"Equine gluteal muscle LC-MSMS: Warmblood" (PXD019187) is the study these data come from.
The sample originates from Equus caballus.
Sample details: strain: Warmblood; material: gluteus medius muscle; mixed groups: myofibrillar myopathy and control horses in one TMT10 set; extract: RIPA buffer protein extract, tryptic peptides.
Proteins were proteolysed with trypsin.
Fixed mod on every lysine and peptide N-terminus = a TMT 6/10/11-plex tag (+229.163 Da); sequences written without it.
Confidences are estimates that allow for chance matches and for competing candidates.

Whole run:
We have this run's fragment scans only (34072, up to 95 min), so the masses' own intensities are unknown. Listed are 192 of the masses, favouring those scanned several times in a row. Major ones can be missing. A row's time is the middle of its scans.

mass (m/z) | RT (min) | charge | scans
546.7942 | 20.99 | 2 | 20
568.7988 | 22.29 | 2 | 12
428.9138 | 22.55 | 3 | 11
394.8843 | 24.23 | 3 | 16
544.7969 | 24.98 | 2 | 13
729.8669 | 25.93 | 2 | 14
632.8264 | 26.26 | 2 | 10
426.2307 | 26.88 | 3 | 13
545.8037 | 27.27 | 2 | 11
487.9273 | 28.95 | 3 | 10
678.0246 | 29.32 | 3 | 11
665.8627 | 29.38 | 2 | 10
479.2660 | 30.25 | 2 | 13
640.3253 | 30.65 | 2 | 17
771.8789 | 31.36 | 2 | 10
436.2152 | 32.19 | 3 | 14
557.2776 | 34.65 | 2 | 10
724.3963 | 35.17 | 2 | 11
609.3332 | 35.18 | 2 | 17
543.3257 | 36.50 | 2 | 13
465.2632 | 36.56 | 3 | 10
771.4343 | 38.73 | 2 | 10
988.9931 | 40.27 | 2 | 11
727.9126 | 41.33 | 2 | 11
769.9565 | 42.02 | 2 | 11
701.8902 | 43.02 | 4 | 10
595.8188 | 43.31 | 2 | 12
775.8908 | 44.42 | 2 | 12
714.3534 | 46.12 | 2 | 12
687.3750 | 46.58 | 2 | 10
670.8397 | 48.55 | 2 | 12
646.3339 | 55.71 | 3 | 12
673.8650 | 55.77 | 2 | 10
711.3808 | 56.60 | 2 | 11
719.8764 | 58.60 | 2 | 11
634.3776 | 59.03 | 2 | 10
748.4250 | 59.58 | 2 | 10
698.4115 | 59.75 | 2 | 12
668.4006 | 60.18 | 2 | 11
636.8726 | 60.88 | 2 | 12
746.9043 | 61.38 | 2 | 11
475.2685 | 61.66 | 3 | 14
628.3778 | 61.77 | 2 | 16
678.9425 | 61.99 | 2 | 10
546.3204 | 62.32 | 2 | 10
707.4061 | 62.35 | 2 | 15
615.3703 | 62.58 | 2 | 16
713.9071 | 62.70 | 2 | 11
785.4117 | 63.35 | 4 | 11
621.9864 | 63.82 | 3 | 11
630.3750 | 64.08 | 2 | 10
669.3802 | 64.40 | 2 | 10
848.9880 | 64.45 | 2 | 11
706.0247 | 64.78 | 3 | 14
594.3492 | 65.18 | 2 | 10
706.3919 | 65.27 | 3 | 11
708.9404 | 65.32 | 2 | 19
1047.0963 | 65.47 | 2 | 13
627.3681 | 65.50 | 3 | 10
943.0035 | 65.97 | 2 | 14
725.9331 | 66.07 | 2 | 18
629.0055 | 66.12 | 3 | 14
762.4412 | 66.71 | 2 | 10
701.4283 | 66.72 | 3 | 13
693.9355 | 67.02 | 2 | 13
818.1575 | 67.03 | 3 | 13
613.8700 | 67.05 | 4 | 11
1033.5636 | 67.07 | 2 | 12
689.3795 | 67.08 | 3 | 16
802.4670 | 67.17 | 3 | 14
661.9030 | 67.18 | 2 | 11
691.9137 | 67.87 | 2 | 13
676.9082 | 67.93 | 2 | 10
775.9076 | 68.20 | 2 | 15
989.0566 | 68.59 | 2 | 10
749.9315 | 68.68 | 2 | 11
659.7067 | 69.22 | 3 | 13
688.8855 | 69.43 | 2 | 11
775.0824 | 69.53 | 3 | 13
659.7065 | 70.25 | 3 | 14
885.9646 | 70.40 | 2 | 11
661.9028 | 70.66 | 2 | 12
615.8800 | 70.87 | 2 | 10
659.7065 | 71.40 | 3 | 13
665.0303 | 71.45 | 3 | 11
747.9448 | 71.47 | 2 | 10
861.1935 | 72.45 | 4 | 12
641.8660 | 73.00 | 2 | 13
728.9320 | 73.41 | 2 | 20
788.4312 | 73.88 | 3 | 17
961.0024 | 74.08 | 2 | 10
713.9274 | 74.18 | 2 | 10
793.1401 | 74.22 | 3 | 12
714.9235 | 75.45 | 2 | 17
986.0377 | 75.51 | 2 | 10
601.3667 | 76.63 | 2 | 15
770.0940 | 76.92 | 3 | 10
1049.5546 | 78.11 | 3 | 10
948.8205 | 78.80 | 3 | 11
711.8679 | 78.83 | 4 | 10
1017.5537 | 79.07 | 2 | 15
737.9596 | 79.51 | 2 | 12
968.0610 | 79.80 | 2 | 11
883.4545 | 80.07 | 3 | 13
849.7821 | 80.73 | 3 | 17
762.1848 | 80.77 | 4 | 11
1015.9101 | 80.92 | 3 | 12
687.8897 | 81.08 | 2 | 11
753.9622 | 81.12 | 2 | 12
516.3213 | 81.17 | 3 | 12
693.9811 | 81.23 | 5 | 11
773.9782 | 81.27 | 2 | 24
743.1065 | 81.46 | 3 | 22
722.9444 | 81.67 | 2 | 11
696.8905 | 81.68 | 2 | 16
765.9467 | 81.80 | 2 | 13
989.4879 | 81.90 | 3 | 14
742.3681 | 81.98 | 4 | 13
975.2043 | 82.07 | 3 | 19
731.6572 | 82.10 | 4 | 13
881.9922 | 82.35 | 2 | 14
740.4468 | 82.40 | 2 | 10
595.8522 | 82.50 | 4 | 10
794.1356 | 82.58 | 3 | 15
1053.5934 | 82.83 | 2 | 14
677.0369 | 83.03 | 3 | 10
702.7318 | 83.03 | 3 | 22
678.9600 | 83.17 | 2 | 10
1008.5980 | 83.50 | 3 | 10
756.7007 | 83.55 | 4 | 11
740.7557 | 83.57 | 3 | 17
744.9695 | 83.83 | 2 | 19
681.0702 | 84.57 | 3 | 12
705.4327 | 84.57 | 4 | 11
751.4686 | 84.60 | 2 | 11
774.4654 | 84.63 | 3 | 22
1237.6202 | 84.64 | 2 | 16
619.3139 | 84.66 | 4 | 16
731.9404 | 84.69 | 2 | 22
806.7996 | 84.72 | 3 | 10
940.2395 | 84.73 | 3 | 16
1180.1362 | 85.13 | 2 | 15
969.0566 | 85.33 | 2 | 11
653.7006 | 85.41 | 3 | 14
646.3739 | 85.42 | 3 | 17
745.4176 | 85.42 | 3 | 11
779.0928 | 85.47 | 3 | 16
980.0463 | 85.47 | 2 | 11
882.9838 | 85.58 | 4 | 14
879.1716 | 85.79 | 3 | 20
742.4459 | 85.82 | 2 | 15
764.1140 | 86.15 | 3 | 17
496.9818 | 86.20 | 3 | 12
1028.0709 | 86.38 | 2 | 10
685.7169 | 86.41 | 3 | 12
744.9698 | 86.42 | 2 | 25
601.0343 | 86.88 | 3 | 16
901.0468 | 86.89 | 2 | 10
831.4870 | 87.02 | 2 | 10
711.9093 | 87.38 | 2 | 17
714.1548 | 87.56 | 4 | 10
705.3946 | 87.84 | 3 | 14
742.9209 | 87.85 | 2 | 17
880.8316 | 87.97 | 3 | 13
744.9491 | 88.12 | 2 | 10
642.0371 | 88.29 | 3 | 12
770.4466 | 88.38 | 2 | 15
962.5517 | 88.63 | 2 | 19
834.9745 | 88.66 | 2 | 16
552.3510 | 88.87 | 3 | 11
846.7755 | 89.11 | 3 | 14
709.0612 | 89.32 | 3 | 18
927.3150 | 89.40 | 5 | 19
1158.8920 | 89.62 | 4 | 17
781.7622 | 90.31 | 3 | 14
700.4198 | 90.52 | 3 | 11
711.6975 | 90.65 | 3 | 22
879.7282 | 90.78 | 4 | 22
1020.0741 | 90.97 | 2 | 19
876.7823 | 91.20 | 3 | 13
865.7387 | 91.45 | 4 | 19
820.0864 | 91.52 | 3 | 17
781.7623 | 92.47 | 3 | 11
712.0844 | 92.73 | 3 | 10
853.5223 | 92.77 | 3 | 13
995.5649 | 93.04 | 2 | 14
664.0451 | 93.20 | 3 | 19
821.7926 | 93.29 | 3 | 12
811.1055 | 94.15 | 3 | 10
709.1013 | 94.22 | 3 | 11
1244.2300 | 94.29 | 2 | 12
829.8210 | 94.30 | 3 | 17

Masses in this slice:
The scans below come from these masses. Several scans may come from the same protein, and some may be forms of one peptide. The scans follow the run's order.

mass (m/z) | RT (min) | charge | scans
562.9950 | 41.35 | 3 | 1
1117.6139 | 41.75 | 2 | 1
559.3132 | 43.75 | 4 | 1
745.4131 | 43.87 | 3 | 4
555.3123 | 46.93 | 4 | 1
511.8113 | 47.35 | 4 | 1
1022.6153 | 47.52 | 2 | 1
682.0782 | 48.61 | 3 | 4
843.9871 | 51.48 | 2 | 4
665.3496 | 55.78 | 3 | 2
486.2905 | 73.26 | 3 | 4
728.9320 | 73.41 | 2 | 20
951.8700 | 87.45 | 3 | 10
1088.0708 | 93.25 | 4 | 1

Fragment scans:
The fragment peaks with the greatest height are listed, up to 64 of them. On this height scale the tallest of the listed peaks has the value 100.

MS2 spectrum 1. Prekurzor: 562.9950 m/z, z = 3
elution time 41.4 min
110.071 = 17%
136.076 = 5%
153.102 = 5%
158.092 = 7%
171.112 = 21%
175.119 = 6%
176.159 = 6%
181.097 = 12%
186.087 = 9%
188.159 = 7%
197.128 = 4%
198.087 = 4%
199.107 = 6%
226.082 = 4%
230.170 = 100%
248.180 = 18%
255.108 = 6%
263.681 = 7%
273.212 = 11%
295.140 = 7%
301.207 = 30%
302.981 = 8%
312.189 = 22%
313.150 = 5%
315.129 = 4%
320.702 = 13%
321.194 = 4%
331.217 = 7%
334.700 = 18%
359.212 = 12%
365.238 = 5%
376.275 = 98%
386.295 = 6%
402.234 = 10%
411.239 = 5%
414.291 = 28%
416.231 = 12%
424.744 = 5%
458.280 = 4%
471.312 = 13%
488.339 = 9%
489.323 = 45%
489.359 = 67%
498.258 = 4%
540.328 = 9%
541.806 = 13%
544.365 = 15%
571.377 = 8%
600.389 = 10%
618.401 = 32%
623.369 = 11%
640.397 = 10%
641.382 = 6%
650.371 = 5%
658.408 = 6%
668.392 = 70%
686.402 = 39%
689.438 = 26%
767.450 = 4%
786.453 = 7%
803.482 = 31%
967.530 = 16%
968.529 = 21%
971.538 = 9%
ID: ALGTNPTNAEIK
Assignment confidence: 0.99
Other contenders: -
Assigned peaks: 376.28 -> y1; 489.36 -> y2; 618.40 -> y3; 689.44 -> y4; 803.48 -> y5; 301.21 -> b1; 414.29 -> b2; 471.31 -> b3; 686.40 -> b5; 600.39 -> y3-H2O; 786.45 -> y5-NH3; 668.39 -> b5-H2O; 273.21 -> a1; 386.30 -> a2; 658.41 -> a5; 158.09 -> internal NA-CO; 171.11 -> internal LG; 181.10 -> internal PT-H2O; 186.09 -> internal NA; 199.11 -> internal PT; 295.14 -> internal TNP-H2O; 313.15 -> internal TNP; 315.13 -> internal NAE; 230.17 -> tag ion

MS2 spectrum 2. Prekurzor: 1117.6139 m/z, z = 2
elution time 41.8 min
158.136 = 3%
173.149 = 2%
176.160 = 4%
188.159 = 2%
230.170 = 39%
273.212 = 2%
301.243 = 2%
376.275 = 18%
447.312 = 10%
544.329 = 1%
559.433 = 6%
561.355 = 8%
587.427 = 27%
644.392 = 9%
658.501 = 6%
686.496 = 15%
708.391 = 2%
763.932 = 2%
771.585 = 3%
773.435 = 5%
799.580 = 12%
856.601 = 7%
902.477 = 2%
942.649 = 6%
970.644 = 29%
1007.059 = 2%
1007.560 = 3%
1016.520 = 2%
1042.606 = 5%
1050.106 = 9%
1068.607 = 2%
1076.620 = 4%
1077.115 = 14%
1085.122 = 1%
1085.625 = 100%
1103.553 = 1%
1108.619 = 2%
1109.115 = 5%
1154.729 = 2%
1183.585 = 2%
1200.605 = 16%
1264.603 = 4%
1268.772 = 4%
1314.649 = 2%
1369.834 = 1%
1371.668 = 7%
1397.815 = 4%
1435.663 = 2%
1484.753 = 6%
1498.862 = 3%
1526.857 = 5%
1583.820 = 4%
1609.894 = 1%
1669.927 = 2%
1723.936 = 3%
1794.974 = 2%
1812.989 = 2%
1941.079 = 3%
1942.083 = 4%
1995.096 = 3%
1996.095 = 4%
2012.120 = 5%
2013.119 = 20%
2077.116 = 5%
ID: KVLGNPSNEEM[Oxidation]NAK
Assignment confidence: 0.99
Other contenders: -
Assigned peaks: 376.28 -> y1; 447.31 -> y2; 561.36 -> y3; 708.39 -> y4; 1264.60 -> y9; 1435.66 -> y11; 587.43 -> b1; 686.50 -> b2; 799.58 -> b3; 856.60 -> b4; 970.64 -> b5; 1154.73 -> b7; 1268.77 -> b8; 1397.82 -> b9; 1526.86 -> b10; 763.93 -> b10^2+; 544.33 -> y3-NH3; 644.39 -> y4-CH4SO; 773.44 -> y5-CH4SO; 902.48 -> y6-CH4SO; 1016.52 -> y7-CH4SO; 1103.55 -> y8-CH4SO; 1200.61 -> y9-CH4SO; 1314.65 -> y10-CH4SO; 1371.67 -> y11-CH4SO; 1484.75 -> y12-CH4SO; 1583.82 -> y13-CH4SO; 1609.89 -> b11-CH4SO; 1723.94 -> b12-CH4SO; 1794.97 -> b13-CH4SO; 559.43 -> a1; 658.50 -> a2; 771.59 -> a3; 942.65 -> a5; 1498.86 -> a10; 1085.63 -> parent-CH4SO^2+; 1108.62 -> parent-H2O^2+; 1109.12 -> parent-NH3^2+; 230.17 -> tag ion

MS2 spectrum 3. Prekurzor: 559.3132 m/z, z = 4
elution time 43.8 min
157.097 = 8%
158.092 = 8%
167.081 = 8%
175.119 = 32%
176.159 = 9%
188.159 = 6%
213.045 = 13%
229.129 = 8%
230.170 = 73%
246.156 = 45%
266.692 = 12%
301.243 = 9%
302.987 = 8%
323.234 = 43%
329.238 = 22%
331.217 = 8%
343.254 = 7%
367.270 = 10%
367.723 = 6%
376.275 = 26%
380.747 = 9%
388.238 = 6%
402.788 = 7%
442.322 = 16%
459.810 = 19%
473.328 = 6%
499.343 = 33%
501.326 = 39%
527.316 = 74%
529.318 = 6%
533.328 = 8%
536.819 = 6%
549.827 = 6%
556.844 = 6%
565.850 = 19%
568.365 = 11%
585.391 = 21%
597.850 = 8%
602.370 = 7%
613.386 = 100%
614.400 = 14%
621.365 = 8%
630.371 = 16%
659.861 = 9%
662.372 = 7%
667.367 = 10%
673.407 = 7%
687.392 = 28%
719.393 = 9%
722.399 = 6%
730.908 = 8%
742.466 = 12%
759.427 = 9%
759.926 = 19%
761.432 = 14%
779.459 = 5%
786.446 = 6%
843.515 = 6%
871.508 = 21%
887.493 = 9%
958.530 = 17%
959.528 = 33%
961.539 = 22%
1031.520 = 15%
ID: VLGNPSNEEM[Oxidation]NAKK
Assignment confidence: 0.99
Other contenders: -
Assigned peaks: 376.28 -> y1; 367.27 -> y2^2+; 402.79 -> y3^2+; 459.81 -> y4^2+; 533.33 -> y5^2+; 597.85 -> y6^2+; 662.37 -> y7^2+; 719.39 -> y8^2+; 329.24 -> b1; 442.32 -> b2; 499.34 -> b3; 613.39 -> b4; 501.33 -> y5-CH4SO^2+; 565.85 -> y6-CH4SO^2+; 630.37 -> y7-CH4SO^2+; 687.39 -> y8-CH4SO^2+; 779.46 -> b6-H2O; 301.24 -> a1; 585.39 -> a4; 230.17 -> tag ion

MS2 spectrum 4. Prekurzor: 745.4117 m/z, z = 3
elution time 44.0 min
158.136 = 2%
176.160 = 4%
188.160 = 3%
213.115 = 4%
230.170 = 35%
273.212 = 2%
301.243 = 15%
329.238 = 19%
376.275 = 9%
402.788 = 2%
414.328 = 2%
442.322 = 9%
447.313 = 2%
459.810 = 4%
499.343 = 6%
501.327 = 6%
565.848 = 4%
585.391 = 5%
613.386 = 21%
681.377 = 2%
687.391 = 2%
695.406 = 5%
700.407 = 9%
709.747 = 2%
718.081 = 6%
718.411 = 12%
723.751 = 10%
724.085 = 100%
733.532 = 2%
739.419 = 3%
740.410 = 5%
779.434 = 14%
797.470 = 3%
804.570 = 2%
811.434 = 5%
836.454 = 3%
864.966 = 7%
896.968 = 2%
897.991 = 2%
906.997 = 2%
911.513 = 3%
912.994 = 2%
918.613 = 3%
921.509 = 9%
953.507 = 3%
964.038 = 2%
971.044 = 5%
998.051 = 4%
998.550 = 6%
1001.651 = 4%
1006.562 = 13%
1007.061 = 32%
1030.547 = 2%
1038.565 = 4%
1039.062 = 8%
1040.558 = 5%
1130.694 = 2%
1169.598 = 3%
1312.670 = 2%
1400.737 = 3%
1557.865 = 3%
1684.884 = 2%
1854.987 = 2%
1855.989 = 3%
Same neutral mass as scan 3, in a different charge state and at about the same time. Shared peaks include scan 3's b1, b2, b3, b4, y1, y3^2+ and y4^2+.
ID: VLGNPSNEEM[Oxidation]NAKK
Assignment confidence: 0.99
Other contenders: -
Assigned peaks: 376.28 -> y1; 733.53 -> y2; 804.57 -> y3; 402.79 -> y3^2+; 918.61 -> y4; 459.81 -> y4^2+; 811.43 -> y10^2+; 896.97 -> y12^2+; 953.51 -> y13^2+; 329.24 -> b1; 442.32 -> b2; 499.34 -> b3; 613.39 -> b4; 797.47 -> b6; 911.51 -> b7; 1040.56 -> b8; 1169.60 -> b9; 1001.65 -> y5-CH4SO; 1130.69 -> y6-CH4SO; 1557.87 -> y10-CH4SO; 779.43 -> y10-CH4SO^2+; 864.97 -> y12-CH4SO^2+; 921.51 -> y13-CH4SO^2+; 301.24 -> a1; 414.33 -> a2; 585.39 -> a4; 724.09 -> parent-CH4SO^3+; 739.42 -> parent-H2O^3+; 230.17 -> tag ion

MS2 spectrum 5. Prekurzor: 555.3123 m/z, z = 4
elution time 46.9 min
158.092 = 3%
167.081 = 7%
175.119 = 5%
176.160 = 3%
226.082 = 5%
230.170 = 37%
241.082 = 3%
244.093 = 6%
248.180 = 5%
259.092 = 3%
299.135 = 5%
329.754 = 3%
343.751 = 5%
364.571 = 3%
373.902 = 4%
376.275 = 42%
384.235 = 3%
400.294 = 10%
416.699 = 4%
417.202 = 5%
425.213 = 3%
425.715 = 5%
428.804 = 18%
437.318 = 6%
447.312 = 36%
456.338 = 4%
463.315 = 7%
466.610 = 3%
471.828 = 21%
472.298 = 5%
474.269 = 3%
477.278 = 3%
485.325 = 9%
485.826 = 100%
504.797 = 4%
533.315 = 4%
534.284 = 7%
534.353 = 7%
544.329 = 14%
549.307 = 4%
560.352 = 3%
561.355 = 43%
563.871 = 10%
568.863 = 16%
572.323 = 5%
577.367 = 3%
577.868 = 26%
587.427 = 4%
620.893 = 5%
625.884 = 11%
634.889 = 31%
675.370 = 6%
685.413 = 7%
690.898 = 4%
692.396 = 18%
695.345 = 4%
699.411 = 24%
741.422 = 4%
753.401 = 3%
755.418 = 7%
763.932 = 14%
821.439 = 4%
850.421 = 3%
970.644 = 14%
Relative to scan 2, this peptide measures about 15.99 Da lighter. Recurring here: scan 2's b1, b5, b10^2+, y1, y2 and y3. Moved by the same mass: that scan's y4 to 692.40.
ID: KVLGNPSNEEMNAK
Assignment confidence: 0.99
Other contenders: -
Assigned peaks: 376.28 -> y1; 447.31 -> y2; 561.36 -> y3; 692.40 -> y4; 821.44 -> y5; 587.43 -> b1; 343.75 -> b2^2+; 400.29 -> b3^2+; 428.80 -> b4^2+; 970.64 -> b5; 485.83 -> b5^2+; 534.35 -> b6^2+; 577.87 -> b7^2+; 634.89 -> b8^2+; 699.41 -> b9^2+; 763.93 -> b10^2+; 544.33 -> y3-NH3; 675.37 -> y4-NH3; 568.86 -> b7-H2O^2+; 625.88 -> b8-H2O^2+; 690.90 -> b9-NH3^2+; 755.42 -> b10-NH3^2+; 226.08 -> internal NE-H2O; 241.08 -> internal EE-H2O; 244.09 -> internal NE; 259.09 -> internal EE; 299.14 -> internal NPS; 230.17 -> tag ion

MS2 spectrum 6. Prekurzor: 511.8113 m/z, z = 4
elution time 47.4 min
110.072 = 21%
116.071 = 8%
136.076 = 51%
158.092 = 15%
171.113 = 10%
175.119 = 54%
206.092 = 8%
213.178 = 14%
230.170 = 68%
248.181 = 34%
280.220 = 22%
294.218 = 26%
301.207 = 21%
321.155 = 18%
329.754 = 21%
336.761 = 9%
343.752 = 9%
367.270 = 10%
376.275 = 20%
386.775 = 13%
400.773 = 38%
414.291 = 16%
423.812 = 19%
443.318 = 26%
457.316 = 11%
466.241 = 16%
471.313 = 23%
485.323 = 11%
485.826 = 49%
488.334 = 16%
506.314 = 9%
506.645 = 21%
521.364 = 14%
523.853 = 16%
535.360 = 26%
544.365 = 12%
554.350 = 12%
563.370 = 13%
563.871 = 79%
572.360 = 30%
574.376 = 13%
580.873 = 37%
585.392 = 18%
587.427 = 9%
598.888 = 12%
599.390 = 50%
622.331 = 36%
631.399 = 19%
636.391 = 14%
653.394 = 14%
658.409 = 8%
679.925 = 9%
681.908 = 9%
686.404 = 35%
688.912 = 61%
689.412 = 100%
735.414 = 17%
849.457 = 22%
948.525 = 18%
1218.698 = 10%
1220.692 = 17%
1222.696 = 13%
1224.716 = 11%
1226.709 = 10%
Against scan 1, the neutral mass is about 357.25 Da heavier. Recurring here: scan 1's b1, b2, b3, b5 and y1.
ID: ALGTNPTNAEIKK
Assignment confidence: 0.99
Other contenders: -
Assigned peaks: 376.28 -> y1; 367.27 -> y2^2+; 423.81 -> y3^2+; 488.33 -> y4^2+; 523.85 -> y5^2+; 580.87 -> y6^2+; 631.40 -> y7^2+; 679.93 -> y8^2+; 301.21 -> b1; 414.29 -> b2; 471.31 -> b3; 572.36 -> b4; 686.40 -> b5; 554.35 -> b4-H2O; 443.32 -> a3; 544.37 -> a4; 658.41 -> a5; 230.17 -> tag ion
Likely interfering peptide: KVNLGVGAYR (3+, m/z 512.32): 175.12 -> y1; 466.24 -> y4; 622.33 -> y6; 735.41 -> y7; 849.46 -> y8; 948.53 -> y9

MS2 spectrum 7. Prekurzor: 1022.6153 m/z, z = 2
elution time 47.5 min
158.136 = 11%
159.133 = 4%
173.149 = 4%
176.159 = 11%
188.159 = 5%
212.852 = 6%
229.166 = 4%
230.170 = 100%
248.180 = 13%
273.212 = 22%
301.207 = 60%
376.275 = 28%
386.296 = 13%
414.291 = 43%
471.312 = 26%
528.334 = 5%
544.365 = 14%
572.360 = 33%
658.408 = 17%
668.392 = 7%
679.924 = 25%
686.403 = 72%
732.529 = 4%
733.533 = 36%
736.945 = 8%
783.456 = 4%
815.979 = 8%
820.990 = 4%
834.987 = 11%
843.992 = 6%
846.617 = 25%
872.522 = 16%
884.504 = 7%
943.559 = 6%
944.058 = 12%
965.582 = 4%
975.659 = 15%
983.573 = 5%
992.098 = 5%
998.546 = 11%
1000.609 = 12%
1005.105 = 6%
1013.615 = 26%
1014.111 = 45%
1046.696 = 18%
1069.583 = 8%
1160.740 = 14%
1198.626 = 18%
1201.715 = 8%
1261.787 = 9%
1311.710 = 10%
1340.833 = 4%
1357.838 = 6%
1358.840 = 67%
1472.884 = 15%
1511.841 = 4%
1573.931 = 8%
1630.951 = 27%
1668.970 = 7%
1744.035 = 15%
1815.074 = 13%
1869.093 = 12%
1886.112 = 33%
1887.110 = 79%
Same neutral mass as scan 6, at another charge and at about the same time. The peaks in common include that scan's b1, b2, b3, b4, b5, y1 and y8^2+.
ID: ALGTNPTNAEIKK
Assignment confidence: 0.99
Other contenders: -
Assigned peaks: 376.28 -> y1; 733.53 -> y2; 846.62 -> y3; 975.66 -> y4; 1046.70 -> y5; 1160.74 -> y6; 1261.79 -> y7; 1358.84 -> y8; 679.92 -> y8^2+; 1472.88 -> y9; 736.95 -> y9^2+; 1573.93 -> y10; 1630.95 -> y11; 815.98 -> y11^2+; 1744.04 -> y12; 872.52 -> y12^2+; 301.21 -> b1; 414.29 -> b2; 471.31 -> b3; 572.36 -> b4; 686.40 -> b5; 783.46 -> b6; 884.50 -> b7; 998.55 -> b8; 1069.58 -> b9; 1198.63 -> b10; 1311.71 -> b11; 1668.97 -> b12; 834.99 -> b12^2+; 1340.83 -> y8-H2O; 668.39 -> b5-H2O; 273.21 -> a1; 386.30 -> a2; 544.37 -> a4; 658.41 -> a5; 1013.62 -> parent-H2O^2+; 1014.11 -> parent-NH3^2+; 230.17 -> tag ion

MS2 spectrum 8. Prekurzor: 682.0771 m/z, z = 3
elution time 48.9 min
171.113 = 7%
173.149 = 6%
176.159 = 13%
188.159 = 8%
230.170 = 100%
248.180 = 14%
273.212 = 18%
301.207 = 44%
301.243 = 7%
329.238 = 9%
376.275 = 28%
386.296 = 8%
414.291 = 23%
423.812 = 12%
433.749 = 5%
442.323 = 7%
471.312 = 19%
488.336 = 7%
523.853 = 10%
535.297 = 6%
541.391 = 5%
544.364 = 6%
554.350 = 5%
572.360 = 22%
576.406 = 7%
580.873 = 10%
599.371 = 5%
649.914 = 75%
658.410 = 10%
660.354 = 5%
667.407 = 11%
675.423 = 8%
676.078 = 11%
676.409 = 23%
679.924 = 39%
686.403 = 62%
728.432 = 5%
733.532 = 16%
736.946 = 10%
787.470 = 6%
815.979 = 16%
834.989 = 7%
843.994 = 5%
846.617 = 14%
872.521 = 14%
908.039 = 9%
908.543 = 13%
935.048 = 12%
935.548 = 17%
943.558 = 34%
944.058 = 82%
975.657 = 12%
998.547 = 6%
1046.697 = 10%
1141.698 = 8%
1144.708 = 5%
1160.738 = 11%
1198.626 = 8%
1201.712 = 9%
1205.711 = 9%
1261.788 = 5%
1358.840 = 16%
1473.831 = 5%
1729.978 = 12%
Same neutral mass as scan 7, in a different charge state. Shared peaks include scan 7's y5, y6, y7, y8, y8^2+, y9^2+, y11^2+ and y12^2+.
ID: ALGTNPTNAEIKK
Assignment confidence: 0.99
Other contenders: -
Assigned peaks: 376.28 -> y1; 733.53 -> y2; 846.62 -> y3; 423.81 -> y3^2+; 975.66 -> y4; 488.34 -> y4^2+; 1046.70 -> y5; 523.85 -> y5^2+; 1160.74 -> y6; 580.87 -> y6^2+; 1261.79 -> y7; 1358.84 -> y8; 679.92 -> y8^2+; 736.95 -> y9^2+; 787.47 -> y10^2+; 815.98 -> y11^2+; 872.52 -> y12^2+; 301.21 -> b1; 414.29 -> b2; 471.31 -> b3; 572.36 -> b4; 686.40 -> b5; 998.55 -> b8; 1198.63 -> b10; 834.99 -> b12^2+; 728.43 -> y9-NH3^2+; 554.35 -> b4-H2O; 273.21 -> a1; 386.30 -> a2; 544.36 -> a4; 658.41 -> a5; 676.08 -> parent-H2O^3+; 676.41 -> parent-NH3^3+; 171.11 -> internal LG; 230.17 -> tag ion

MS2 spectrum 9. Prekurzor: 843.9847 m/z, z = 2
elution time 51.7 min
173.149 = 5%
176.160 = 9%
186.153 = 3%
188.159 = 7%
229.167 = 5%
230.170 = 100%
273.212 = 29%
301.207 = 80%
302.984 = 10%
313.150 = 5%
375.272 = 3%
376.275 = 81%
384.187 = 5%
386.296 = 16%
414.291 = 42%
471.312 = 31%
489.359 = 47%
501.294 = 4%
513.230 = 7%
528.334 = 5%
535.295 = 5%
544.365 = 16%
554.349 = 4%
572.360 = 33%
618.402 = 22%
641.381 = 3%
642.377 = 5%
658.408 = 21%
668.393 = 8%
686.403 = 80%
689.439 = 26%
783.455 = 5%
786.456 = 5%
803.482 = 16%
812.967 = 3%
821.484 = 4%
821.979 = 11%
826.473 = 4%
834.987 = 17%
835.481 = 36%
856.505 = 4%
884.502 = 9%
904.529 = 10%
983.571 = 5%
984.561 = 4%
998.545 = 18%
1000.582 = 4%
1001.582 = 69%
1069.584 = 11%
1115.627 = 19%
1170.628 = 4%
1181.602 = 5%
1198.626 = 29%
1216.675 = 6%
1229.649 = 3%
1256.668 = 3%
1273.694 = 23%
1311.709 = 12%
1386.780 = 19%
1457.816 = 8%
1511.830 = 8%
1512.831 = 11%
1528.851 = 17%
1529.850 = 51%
Same neutral mass as scan 1, in a different charge state, but 10 min later. The peaks in common include scan 1's b2, b3, b5, y1, y2, y3, y4 and y5.
ID: ALGTNPTNAEIK
Assignment confidence: 0.99
Other contenders: -
Assigned peaks: 376.28 -> y1; 489.36 -> y2; 618.40 -> y3; 689.44 -> y4; 803.48 -> y5; 904.53 -> y6; 1001.58 -> y7; 501.29 -> y7^2+; 1115.63 -> y8; 1216.68 -> y9; 1273.69 -> y10; 1386.78 -> y11; 301.21 -> b1; 414.29 -> b2; 471.31 -> b3; 572.36 -> b4; 686.40 -> b5; 783.46 -> b6; 884.50 -> b7; 998.55 -> b8; 1069.58 -> b9; 1198.63 -> b10; 1311.71 -> b11; 786.46 -> y5-NH3; 983.57 -> y7-H2O; 984.56 -> y7-NH3; 1256.67 -> y10-NH3; 554.35 -> b4-H2O; 668.39 -> b5-H2O; 1181.60 -> b10-NH3; 273.21 -> a1; 386.30 -> a2; 544.37 -> a4; 658.41 -> a5; 856.51 -> a7; 1170.63 -> a10; 834.99 -> parent-H2O^2+; 835.48 -> parent-NH3^2+; 313.15 -> internal TNP; 384.19 -> internal PTNA; 513.23 -> internal PTNAE; 230.17 -> tag ion

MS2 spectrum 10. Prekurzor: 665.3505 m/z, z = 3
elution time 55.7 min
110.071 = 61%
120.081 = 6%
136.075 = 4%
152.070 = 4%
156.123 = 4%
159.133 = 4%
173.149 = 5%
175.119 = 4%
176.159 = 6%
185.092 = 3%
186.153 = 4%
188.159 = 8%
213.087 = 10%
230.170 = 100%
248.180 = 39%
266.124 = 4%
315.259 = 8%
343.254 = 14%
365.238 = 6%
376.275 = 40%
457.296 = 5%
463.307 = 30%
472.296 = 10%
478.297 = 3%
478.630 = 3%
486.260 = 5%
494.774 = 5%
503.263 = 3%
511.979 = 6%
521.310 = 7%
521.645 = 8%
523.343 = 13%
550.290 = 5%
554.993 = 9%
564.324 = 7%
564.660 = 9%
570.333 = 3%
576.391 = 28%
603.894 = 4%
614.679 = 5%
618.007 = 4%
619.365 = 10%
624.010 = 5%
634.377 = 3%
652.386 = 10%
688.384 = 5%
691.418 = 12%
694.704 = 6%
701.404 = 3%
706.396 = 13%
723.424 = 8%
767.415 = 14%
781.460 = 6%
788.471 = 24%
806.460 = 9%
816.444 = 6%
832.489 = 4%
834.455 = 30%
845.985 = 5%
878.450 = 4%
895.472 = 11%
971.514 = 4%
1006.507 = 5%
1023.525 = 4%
ID: IEFSQHQQDEFK
Assignment confidence: 0.99
Other contenders: -
Assigned peaks: 376.28 -> y1; 523.34 -> y2; 652.39 -> y3; 767.42 -> y4; 895.47 -> y5; 1023.53 -> y6; 343.25 -> b1; 472.30 -> b2; 619.37 -> b3; 706.40 -> b4; 834.46 -> b5; 971.51 -> b6; 486.26 -> b6^2+; 550.29 -> b7^2+; 634.38 -> y3-H2O; 878.45 -> y5-NH3; 1006.51 -> y6-NH3; 503.26 -> y6-H2O^2+; 688.38 -> b4-H2O; 816.44 -> b5-H2O; 315.26 -> a1; 806.46 -> a5; 266.12 -> internal QH; 110.07 -> H immonium; 120.08 -> F immonium; 230.17 -> tag ion

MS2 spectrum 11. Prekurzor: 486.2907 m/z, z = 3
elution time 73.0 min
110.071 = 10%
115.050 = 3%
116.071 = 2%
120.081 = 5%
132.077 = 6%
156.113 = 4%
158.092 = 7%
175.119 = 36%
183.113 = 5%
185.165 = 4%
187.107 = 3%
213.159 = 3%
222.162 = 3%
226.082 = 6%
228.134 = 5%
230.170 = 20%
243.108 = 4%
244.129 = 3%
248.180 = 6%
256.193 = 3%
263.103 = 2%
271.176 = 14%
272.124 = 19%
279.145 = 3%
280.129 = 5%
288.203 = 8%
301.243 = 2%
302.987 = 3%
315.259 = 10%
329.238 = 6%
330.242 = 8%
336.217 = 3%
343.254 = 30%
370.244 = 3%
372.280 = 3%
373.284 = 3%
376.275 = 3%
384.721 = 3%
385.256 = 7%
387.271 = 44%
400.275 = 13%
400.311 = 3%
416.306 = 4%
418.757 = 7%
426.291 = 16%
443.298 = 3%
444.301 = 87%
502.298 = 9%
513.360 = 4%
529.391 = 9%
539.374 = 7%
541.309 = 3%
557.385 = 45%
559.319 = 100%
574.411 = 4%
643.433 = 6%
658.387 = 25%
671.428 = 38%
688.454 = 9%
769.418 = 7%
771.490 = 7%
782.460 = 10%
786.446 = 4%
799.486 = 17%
ID: ITLNQVGDVLR
Assignment confidence: 0.99
Other contenders: -
Assigned peaks: 175.12 -> y1; 288.20 -> y2; 387.27 -> y3; 502.30 -> y4; 559.32 -> y5; 658.39 -> y6; 786.45 -> y7; 343.25 -> b1; 444.30 -> b2; 557.39 -> b3; 671.43 -> b4; 799.49 -> b5; 158.09 -> y1-NH3; 271.18 -> y2-NH3; 370.24 -> y3-NH3; 541.31 -> y5-H2O; 769.42 -> y7-NH3; 384.72 -> y7-H2O^2+; 426.29 -> b2-H2O; 539.37 -> b3-H2O; 782.46 -> b5-NH3; 315.26 -> a1; 416.31 -> a2; 529.39 -> a3; 643.43 -> a4; 771.49 -> a5; 185.17 -> internal VL-CO; 213.16 -> internal VL; 228.13 -> internal LN; 243.11 -> internal NQ; 272.12 -> internal VGD; 230.17 -> tag ion

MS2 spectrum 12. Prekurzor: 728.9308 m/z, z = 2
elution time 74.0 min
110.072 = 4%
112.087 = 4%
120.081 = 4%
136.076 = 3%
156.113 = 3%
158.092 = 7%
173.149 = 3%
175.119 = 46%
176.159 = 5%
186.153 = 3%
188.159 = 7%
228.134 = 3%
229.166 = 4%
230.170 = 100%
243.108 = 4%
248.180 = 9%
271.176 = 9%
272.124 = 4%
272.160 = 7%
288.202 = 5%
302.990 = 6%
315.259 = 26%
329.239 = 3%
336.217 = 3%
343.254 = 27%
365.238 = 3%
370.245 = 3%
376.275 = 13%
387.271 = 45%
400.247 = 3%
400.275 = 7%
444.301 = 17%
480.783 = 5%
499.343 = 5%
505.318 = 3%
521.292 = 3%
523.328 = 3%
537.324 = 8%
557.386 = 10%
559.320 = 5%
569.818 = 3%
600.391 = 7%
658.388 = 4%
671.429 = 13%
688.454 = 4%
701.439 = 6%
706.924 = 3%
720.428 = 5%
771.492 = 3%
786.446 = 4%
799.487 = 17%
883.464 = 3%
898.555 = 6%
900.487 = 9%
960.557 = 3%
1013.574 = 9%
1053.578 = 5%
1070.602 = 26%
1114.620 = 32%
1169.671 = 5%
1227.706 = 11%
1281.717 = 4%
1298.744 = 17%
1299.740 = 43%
Same neutral mass as scan 11, at another charge. Shared peaks include scan 11's b4, b5, y1, y2, y3, y5, y6 and y7.
ID: ITLNQVGDVLR
Assignment confidence: 0.99
Other contenders: -
Assigned peaks: 175.12 -> y1; 288.20 -> y2; 387.27 -> y3; 559.32 -> y5; 658.39 -> y6; 786.45 -> y7; 900.49 -> y8; 1013.57 -> y9; 1114.62 -> y10; 343.25 -> b1; 444.30 -> b2; 557.39 -> b3; 671.43 -> b4; 799.49 -> b5; 898.56 -> b6; 1070.60 -> b8; 1169.67 -> b9; 158.09 -> y1-NH3; 271.18 -> y2-NH3; 370.25 -> y3-NH3; 883.46 -> y8-NH3; 1053.58 -> b8-NH3; 315.26 -> a1; 771.49 -> a5; 720.43 -> parent-NH3^2+; 228.13 -> internal LN; 243.11 -> internal NQ; 272.12 -> internal VGD; 112.09 -> R-NH3 immonium; 230.17 -> tag ion

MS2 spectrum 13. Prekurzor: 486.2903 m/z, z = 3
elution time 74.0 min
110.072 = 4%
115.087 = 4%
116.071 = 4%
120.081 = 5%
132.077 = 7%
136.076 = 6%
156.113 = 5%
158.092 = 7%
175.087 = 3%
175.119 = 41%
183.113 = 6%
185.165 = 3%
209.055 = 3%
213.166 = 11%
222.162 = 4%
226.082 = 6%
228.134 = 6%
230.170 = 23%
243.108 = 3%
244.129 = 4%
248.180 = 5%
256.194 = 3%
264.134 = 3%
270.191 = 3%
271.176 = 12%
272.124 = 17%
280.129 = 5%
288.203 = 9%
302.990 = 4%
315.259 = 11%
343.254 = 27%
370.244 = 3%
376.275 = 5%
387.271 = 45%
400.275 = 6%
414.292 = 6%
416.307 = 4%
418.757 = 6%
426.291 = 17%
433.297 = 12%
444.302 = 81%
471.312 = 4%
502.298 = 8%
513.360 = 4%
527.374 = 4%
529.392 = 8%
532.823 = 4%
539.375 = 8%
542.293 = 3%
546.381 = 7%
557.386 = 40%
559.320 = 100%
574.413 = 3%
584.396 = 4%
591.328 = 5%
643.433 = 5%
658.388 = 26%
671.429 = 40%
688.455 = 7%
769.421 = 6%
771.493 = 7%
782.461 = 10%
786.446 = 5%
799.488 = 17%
Same precursor as scan 11. The peaks in common include scan 11's b5, y1, y2, y3, y4, y5, y6 and y7.
ID: ITLNQVGDVLR
Assignment confidence: 0.99
Other contenders: -
Assigned peaks: 175.12 -> y1; 288.20 -> y2; 387.27 -> y3; 502.30 -> y4; 559.32 -> y5; 658.39 -> y6; 786.45 -> y7; 343.25 -> b1; 444.30 -> b2; 557.39 -> b3; 671.43 -> b4; 799.49 -> b5; 158.09 -> y1-NH3; 270.19 -> y2-H2O; 271.18 -> y2-NH3; 370.24 -> y3-NH3; 542.29 -> y5-NH3; 769.42 -> y7-NH3; 426.29 -> b2-H2O; 539.38 -> b3-H2O; 782.46 -> b5-NH3; 315.26 -> a1; 416.31 -> a2; 529.39 -> a3; 643.43 -> a4; 771.49 -> a5; 228.13 -> internal LN; 243.11 -> internal NQ; 272.12 -> internal VGD; 230.17 -> tag ion

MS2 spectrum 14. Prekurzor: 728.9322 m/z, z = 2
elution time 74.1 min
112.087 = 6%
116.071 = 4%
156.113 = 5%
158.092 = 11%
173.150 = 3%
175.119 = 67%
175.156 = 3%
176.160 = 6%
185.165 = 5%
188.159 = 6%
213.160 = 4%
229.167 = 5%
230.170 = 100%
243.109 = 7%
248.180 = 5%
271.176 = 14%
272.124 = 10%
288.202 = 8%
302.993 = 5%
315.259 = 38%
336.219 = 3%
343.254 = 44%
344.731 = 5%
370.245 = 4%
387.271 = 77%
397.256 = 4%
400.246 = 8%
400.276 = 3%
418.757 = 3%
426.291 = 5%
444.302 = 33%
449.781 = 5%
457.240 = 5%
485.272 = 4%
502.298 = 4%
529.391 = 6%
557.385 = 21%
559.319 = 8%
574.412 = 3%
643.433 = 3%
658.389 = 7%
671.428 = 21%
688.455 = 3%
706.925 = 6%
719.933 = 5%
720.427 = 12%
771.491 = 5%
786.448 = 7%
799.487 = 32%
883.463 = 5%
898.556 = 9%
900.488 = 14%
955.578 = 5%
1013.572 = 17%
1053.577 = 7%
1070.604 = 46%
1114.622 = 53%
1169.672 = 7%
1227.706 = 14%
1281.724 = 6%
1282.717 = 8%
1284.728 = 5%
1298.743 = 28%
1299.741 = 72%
The same neutral mass as scan 11, at another charge. Shared peaks include scan 11's b5, y1, y2, y3, y4, y5, y6 and y7.
ID: ITLNQVGDVLR
Assignment confidence: 0.99
Other contenders: -
Assigned peaks: 175.12 -> y1; 288.20 -> y2; 387.27 -> y3; 502.30 -> y4; 559.32 -> y5; 658.39 -> y6; 786.45 -> y7; 900.49 -> y8; 1013.57 -> y9; 1114.62 -> y10; 343.25 -> b1; 444.30 -> b2; 557.39 -> b3; 671.43 -> b4; 799.49 -> b5; 898.56 -> b6; 955.58 -> b7; 1070.60 -> b8; 1169.67 -> b9; 158.09 -> y1-NH3; 271.18 -> y2-NH3; 370.25 -> y3-NH3; 485.27 -> y4-NH3; 883.46 -> y8-NH3; 426.29 -> b2-H2O; 1053.58 -> b8-NH3; 315.26 -> a1; 529.39 -> a3; 643.43 -> a4; 771.49 -> a5; 719.93 -> parent-H2O^2+; 720.43 -> parent-NH3^2+; 185.17 -> internal VL-CO; 213.16 -> internal VL; 243.11 -> internal NQ; 272.12 -> internal VGD; 457.24 -> internal TLNQ; 112.09 -> R-NH3 immonium; 230.17 -> tag ion

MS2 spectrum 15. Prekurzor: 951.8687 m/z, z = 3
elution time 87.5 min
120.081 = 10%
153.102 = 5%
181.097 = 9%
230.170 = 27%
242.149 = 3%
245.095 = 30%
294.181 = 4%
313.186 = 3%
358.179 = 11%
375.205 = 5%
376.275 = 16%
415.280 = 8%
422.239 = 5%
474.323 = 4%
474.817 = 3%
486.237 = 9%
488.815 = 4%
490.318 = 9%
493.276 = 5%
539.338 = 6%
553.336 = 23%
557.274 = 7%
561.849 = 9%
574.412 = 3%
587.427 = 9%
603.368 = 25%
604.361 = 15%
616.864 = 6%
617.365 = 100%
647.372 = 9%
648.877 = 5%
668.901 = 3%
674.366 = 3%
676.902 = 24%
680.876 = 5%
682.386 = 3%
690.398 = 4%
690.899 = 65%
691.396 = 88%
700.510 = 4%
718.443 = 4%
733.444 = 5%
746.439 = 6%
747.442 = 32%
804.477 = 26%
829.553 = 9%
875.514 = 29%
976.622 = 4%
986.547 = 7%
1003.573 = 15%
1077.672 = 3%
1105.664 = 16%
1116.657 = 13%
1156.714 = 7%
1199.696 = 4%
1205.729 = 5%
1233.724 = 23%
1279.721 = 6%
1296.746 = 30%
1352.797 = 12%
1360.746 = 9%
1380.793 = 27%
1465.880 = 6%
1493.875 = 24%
ID: KIEFEQFLPM[Oxidation]LQAISNNK
Assignment confidence: 0.99
Other contenders: -
Assigned peaks: 376.28 -> y1; 490.32 -> y2; 604.36 -> y3; 691.40 -> y4; 804.48 -> y5; 875.51 -> y6; 1003.57 -> y7; 1116.66 -> y8; 1360.75 -> y10; 680.88 -> y10^2+; 587.43 -> b1; 700.51 -> b2; 829.55 -> b3; 415.28 -> b3^2+; 976.62 -> b4; 488.82 -> b4^2+; 1105.66 -> b5; 553.34 -> b5^2+; 1233.72 -> b6; 617.37 -> b6^2+; 1380.79 -> b7; 690.90 -> b7^2+; 1493.88 -> b8; 747.44 -> b8^2+; 674.37 -> y4-NH3; 986.55 -> y7-NH3; 1199.70 -> y9-CH4SO; 1296.75 -> y10-CH4SO; 648.88 -> y10-CH4SO^2+; 682.39 -> b7-NH3^2+; 1077.67 -> a5; 1205.73 -> a6; 1352.80 -> a7; 1465.88 -> a8; 242.15 -> internal LQ; 245.10 -> internal PM[Oxidation]; 313.19 -> internal LQA; 358.18 -> internal LPM[Oxidation]; 486.24 -> internal PM[Oxidation]LQ; 557.27 -> internal PM[Oxidation]LQA; 120.08 -> F immonium; 230.17 -> tag ion

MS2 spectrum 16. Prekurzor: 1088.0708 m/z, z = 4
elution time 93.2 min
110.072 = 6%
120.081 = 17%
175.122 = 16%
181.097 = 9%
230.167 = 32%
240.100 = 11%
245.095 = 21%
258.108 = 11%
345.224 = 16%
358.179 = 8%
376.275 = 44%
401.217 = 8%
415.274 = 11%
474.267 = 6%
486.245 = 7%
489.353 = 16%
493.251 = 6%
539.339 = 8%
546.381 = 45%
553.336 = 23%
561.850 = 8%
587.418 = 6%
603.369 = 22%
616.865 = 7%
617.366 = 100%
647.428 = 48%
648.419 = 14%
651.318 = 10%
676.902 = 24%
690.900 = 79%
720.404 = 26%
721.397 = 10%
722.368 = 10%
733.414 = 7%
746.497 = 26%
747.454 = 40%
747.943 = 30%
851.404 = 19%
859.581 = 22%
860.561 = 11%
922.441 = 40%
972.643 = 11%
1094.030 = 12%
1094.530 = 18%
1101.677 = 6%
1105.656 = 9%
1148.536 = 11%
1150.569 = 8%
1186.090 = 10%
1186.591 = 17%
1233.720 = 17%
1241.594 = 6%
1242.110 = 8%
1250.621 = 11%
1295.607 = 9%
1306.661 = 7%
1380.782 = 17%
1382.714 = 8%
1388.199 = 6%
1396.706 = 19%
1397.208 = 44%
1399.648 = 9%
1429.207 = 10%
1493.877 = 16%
Against scan 15, the neutral mass is about 1495.67 Da heavier. The peaks in common include scan 15's b5, b5^2+, b6, b6^2+, b7, b7^2+ and b8.
ID: KIEFEQFLPM[Oxidation]LQAISNNKDQGSYEDFVEGLR
Assignment confidence: 0.99
Other contenders: -
Assigned peaks: 345.22 -> y3; 474.27 -> y4; 720.40 -> y6; 1399.65 -> y12; 1094.03 -> y17^2+; 1150.57 -> y18^2+; 1186.09 -> y19^2+; 1306.66 -> y21^2+; 1105.66 -> b5; 553.34 -> b5^2+; 1233.72 -> b6; 617.37 -> b6^2+; 1380.78 -> b7; 690.90 -> b7^2+; 1493.88 -> b8; 358.18 -> internal LPM[Oxidation]; 120.08 -> F immonium; 1094.53 -> y17^2+ iso1; 1186.59 -> y19^2+ iso1

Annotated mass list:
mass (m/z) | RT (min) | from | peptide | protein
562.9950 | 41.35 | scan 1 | ALGTNPTNAEIK | MYL1
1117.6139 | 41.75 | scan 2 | KVLGNPSNEEM[Oxidation]NAK | MYL1
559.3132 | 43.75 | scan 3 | VLGNPSNEEM[Oxidation]NAKK | MYL1
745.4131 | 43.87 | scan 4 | VLGNPSNEEM[Oxidation]NAKK | MYL1
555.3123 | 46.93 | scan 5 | KVLGNPSNEEMNAK | MYL1
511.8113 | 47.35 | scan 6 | ALGTNPTNAEIKK | MYL1
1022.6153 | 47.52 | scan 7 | ALGTNPTNAEIKK | MYL1
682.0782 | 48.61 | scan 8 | ALGTNPTNAEIKK | MYL1
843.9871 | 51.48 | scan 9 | ALGTNPTNAEIK | MYL1
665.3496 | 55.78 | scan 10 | IEFSQHQQDEFK | MYL1
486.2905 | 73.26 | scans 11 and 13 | ITLNQVGDVLR | MYL1
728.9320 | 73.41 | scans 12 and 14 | ITLNQVGDVLR | MYL1
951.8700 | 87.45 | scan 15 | KIEFEQFLPM[Oxidation]LQAISNNK | MYL1
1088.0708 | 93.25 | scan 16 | KIEFEQFLPM[Oxidation]LQAISNNKDQGSYEDFVEGLR | MYL1

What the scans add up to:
- Scans 1, 2, 3, 4, 5, 6, 7, 8, 9, 10, 11, 12, 13, 14, 15 and 16: 8 peptides of Myosin light chain 1/3, skeletal muscle isoform (MYL1, F7AX54). These scans cover residues 45-56 and 70-137 of its 194 residues.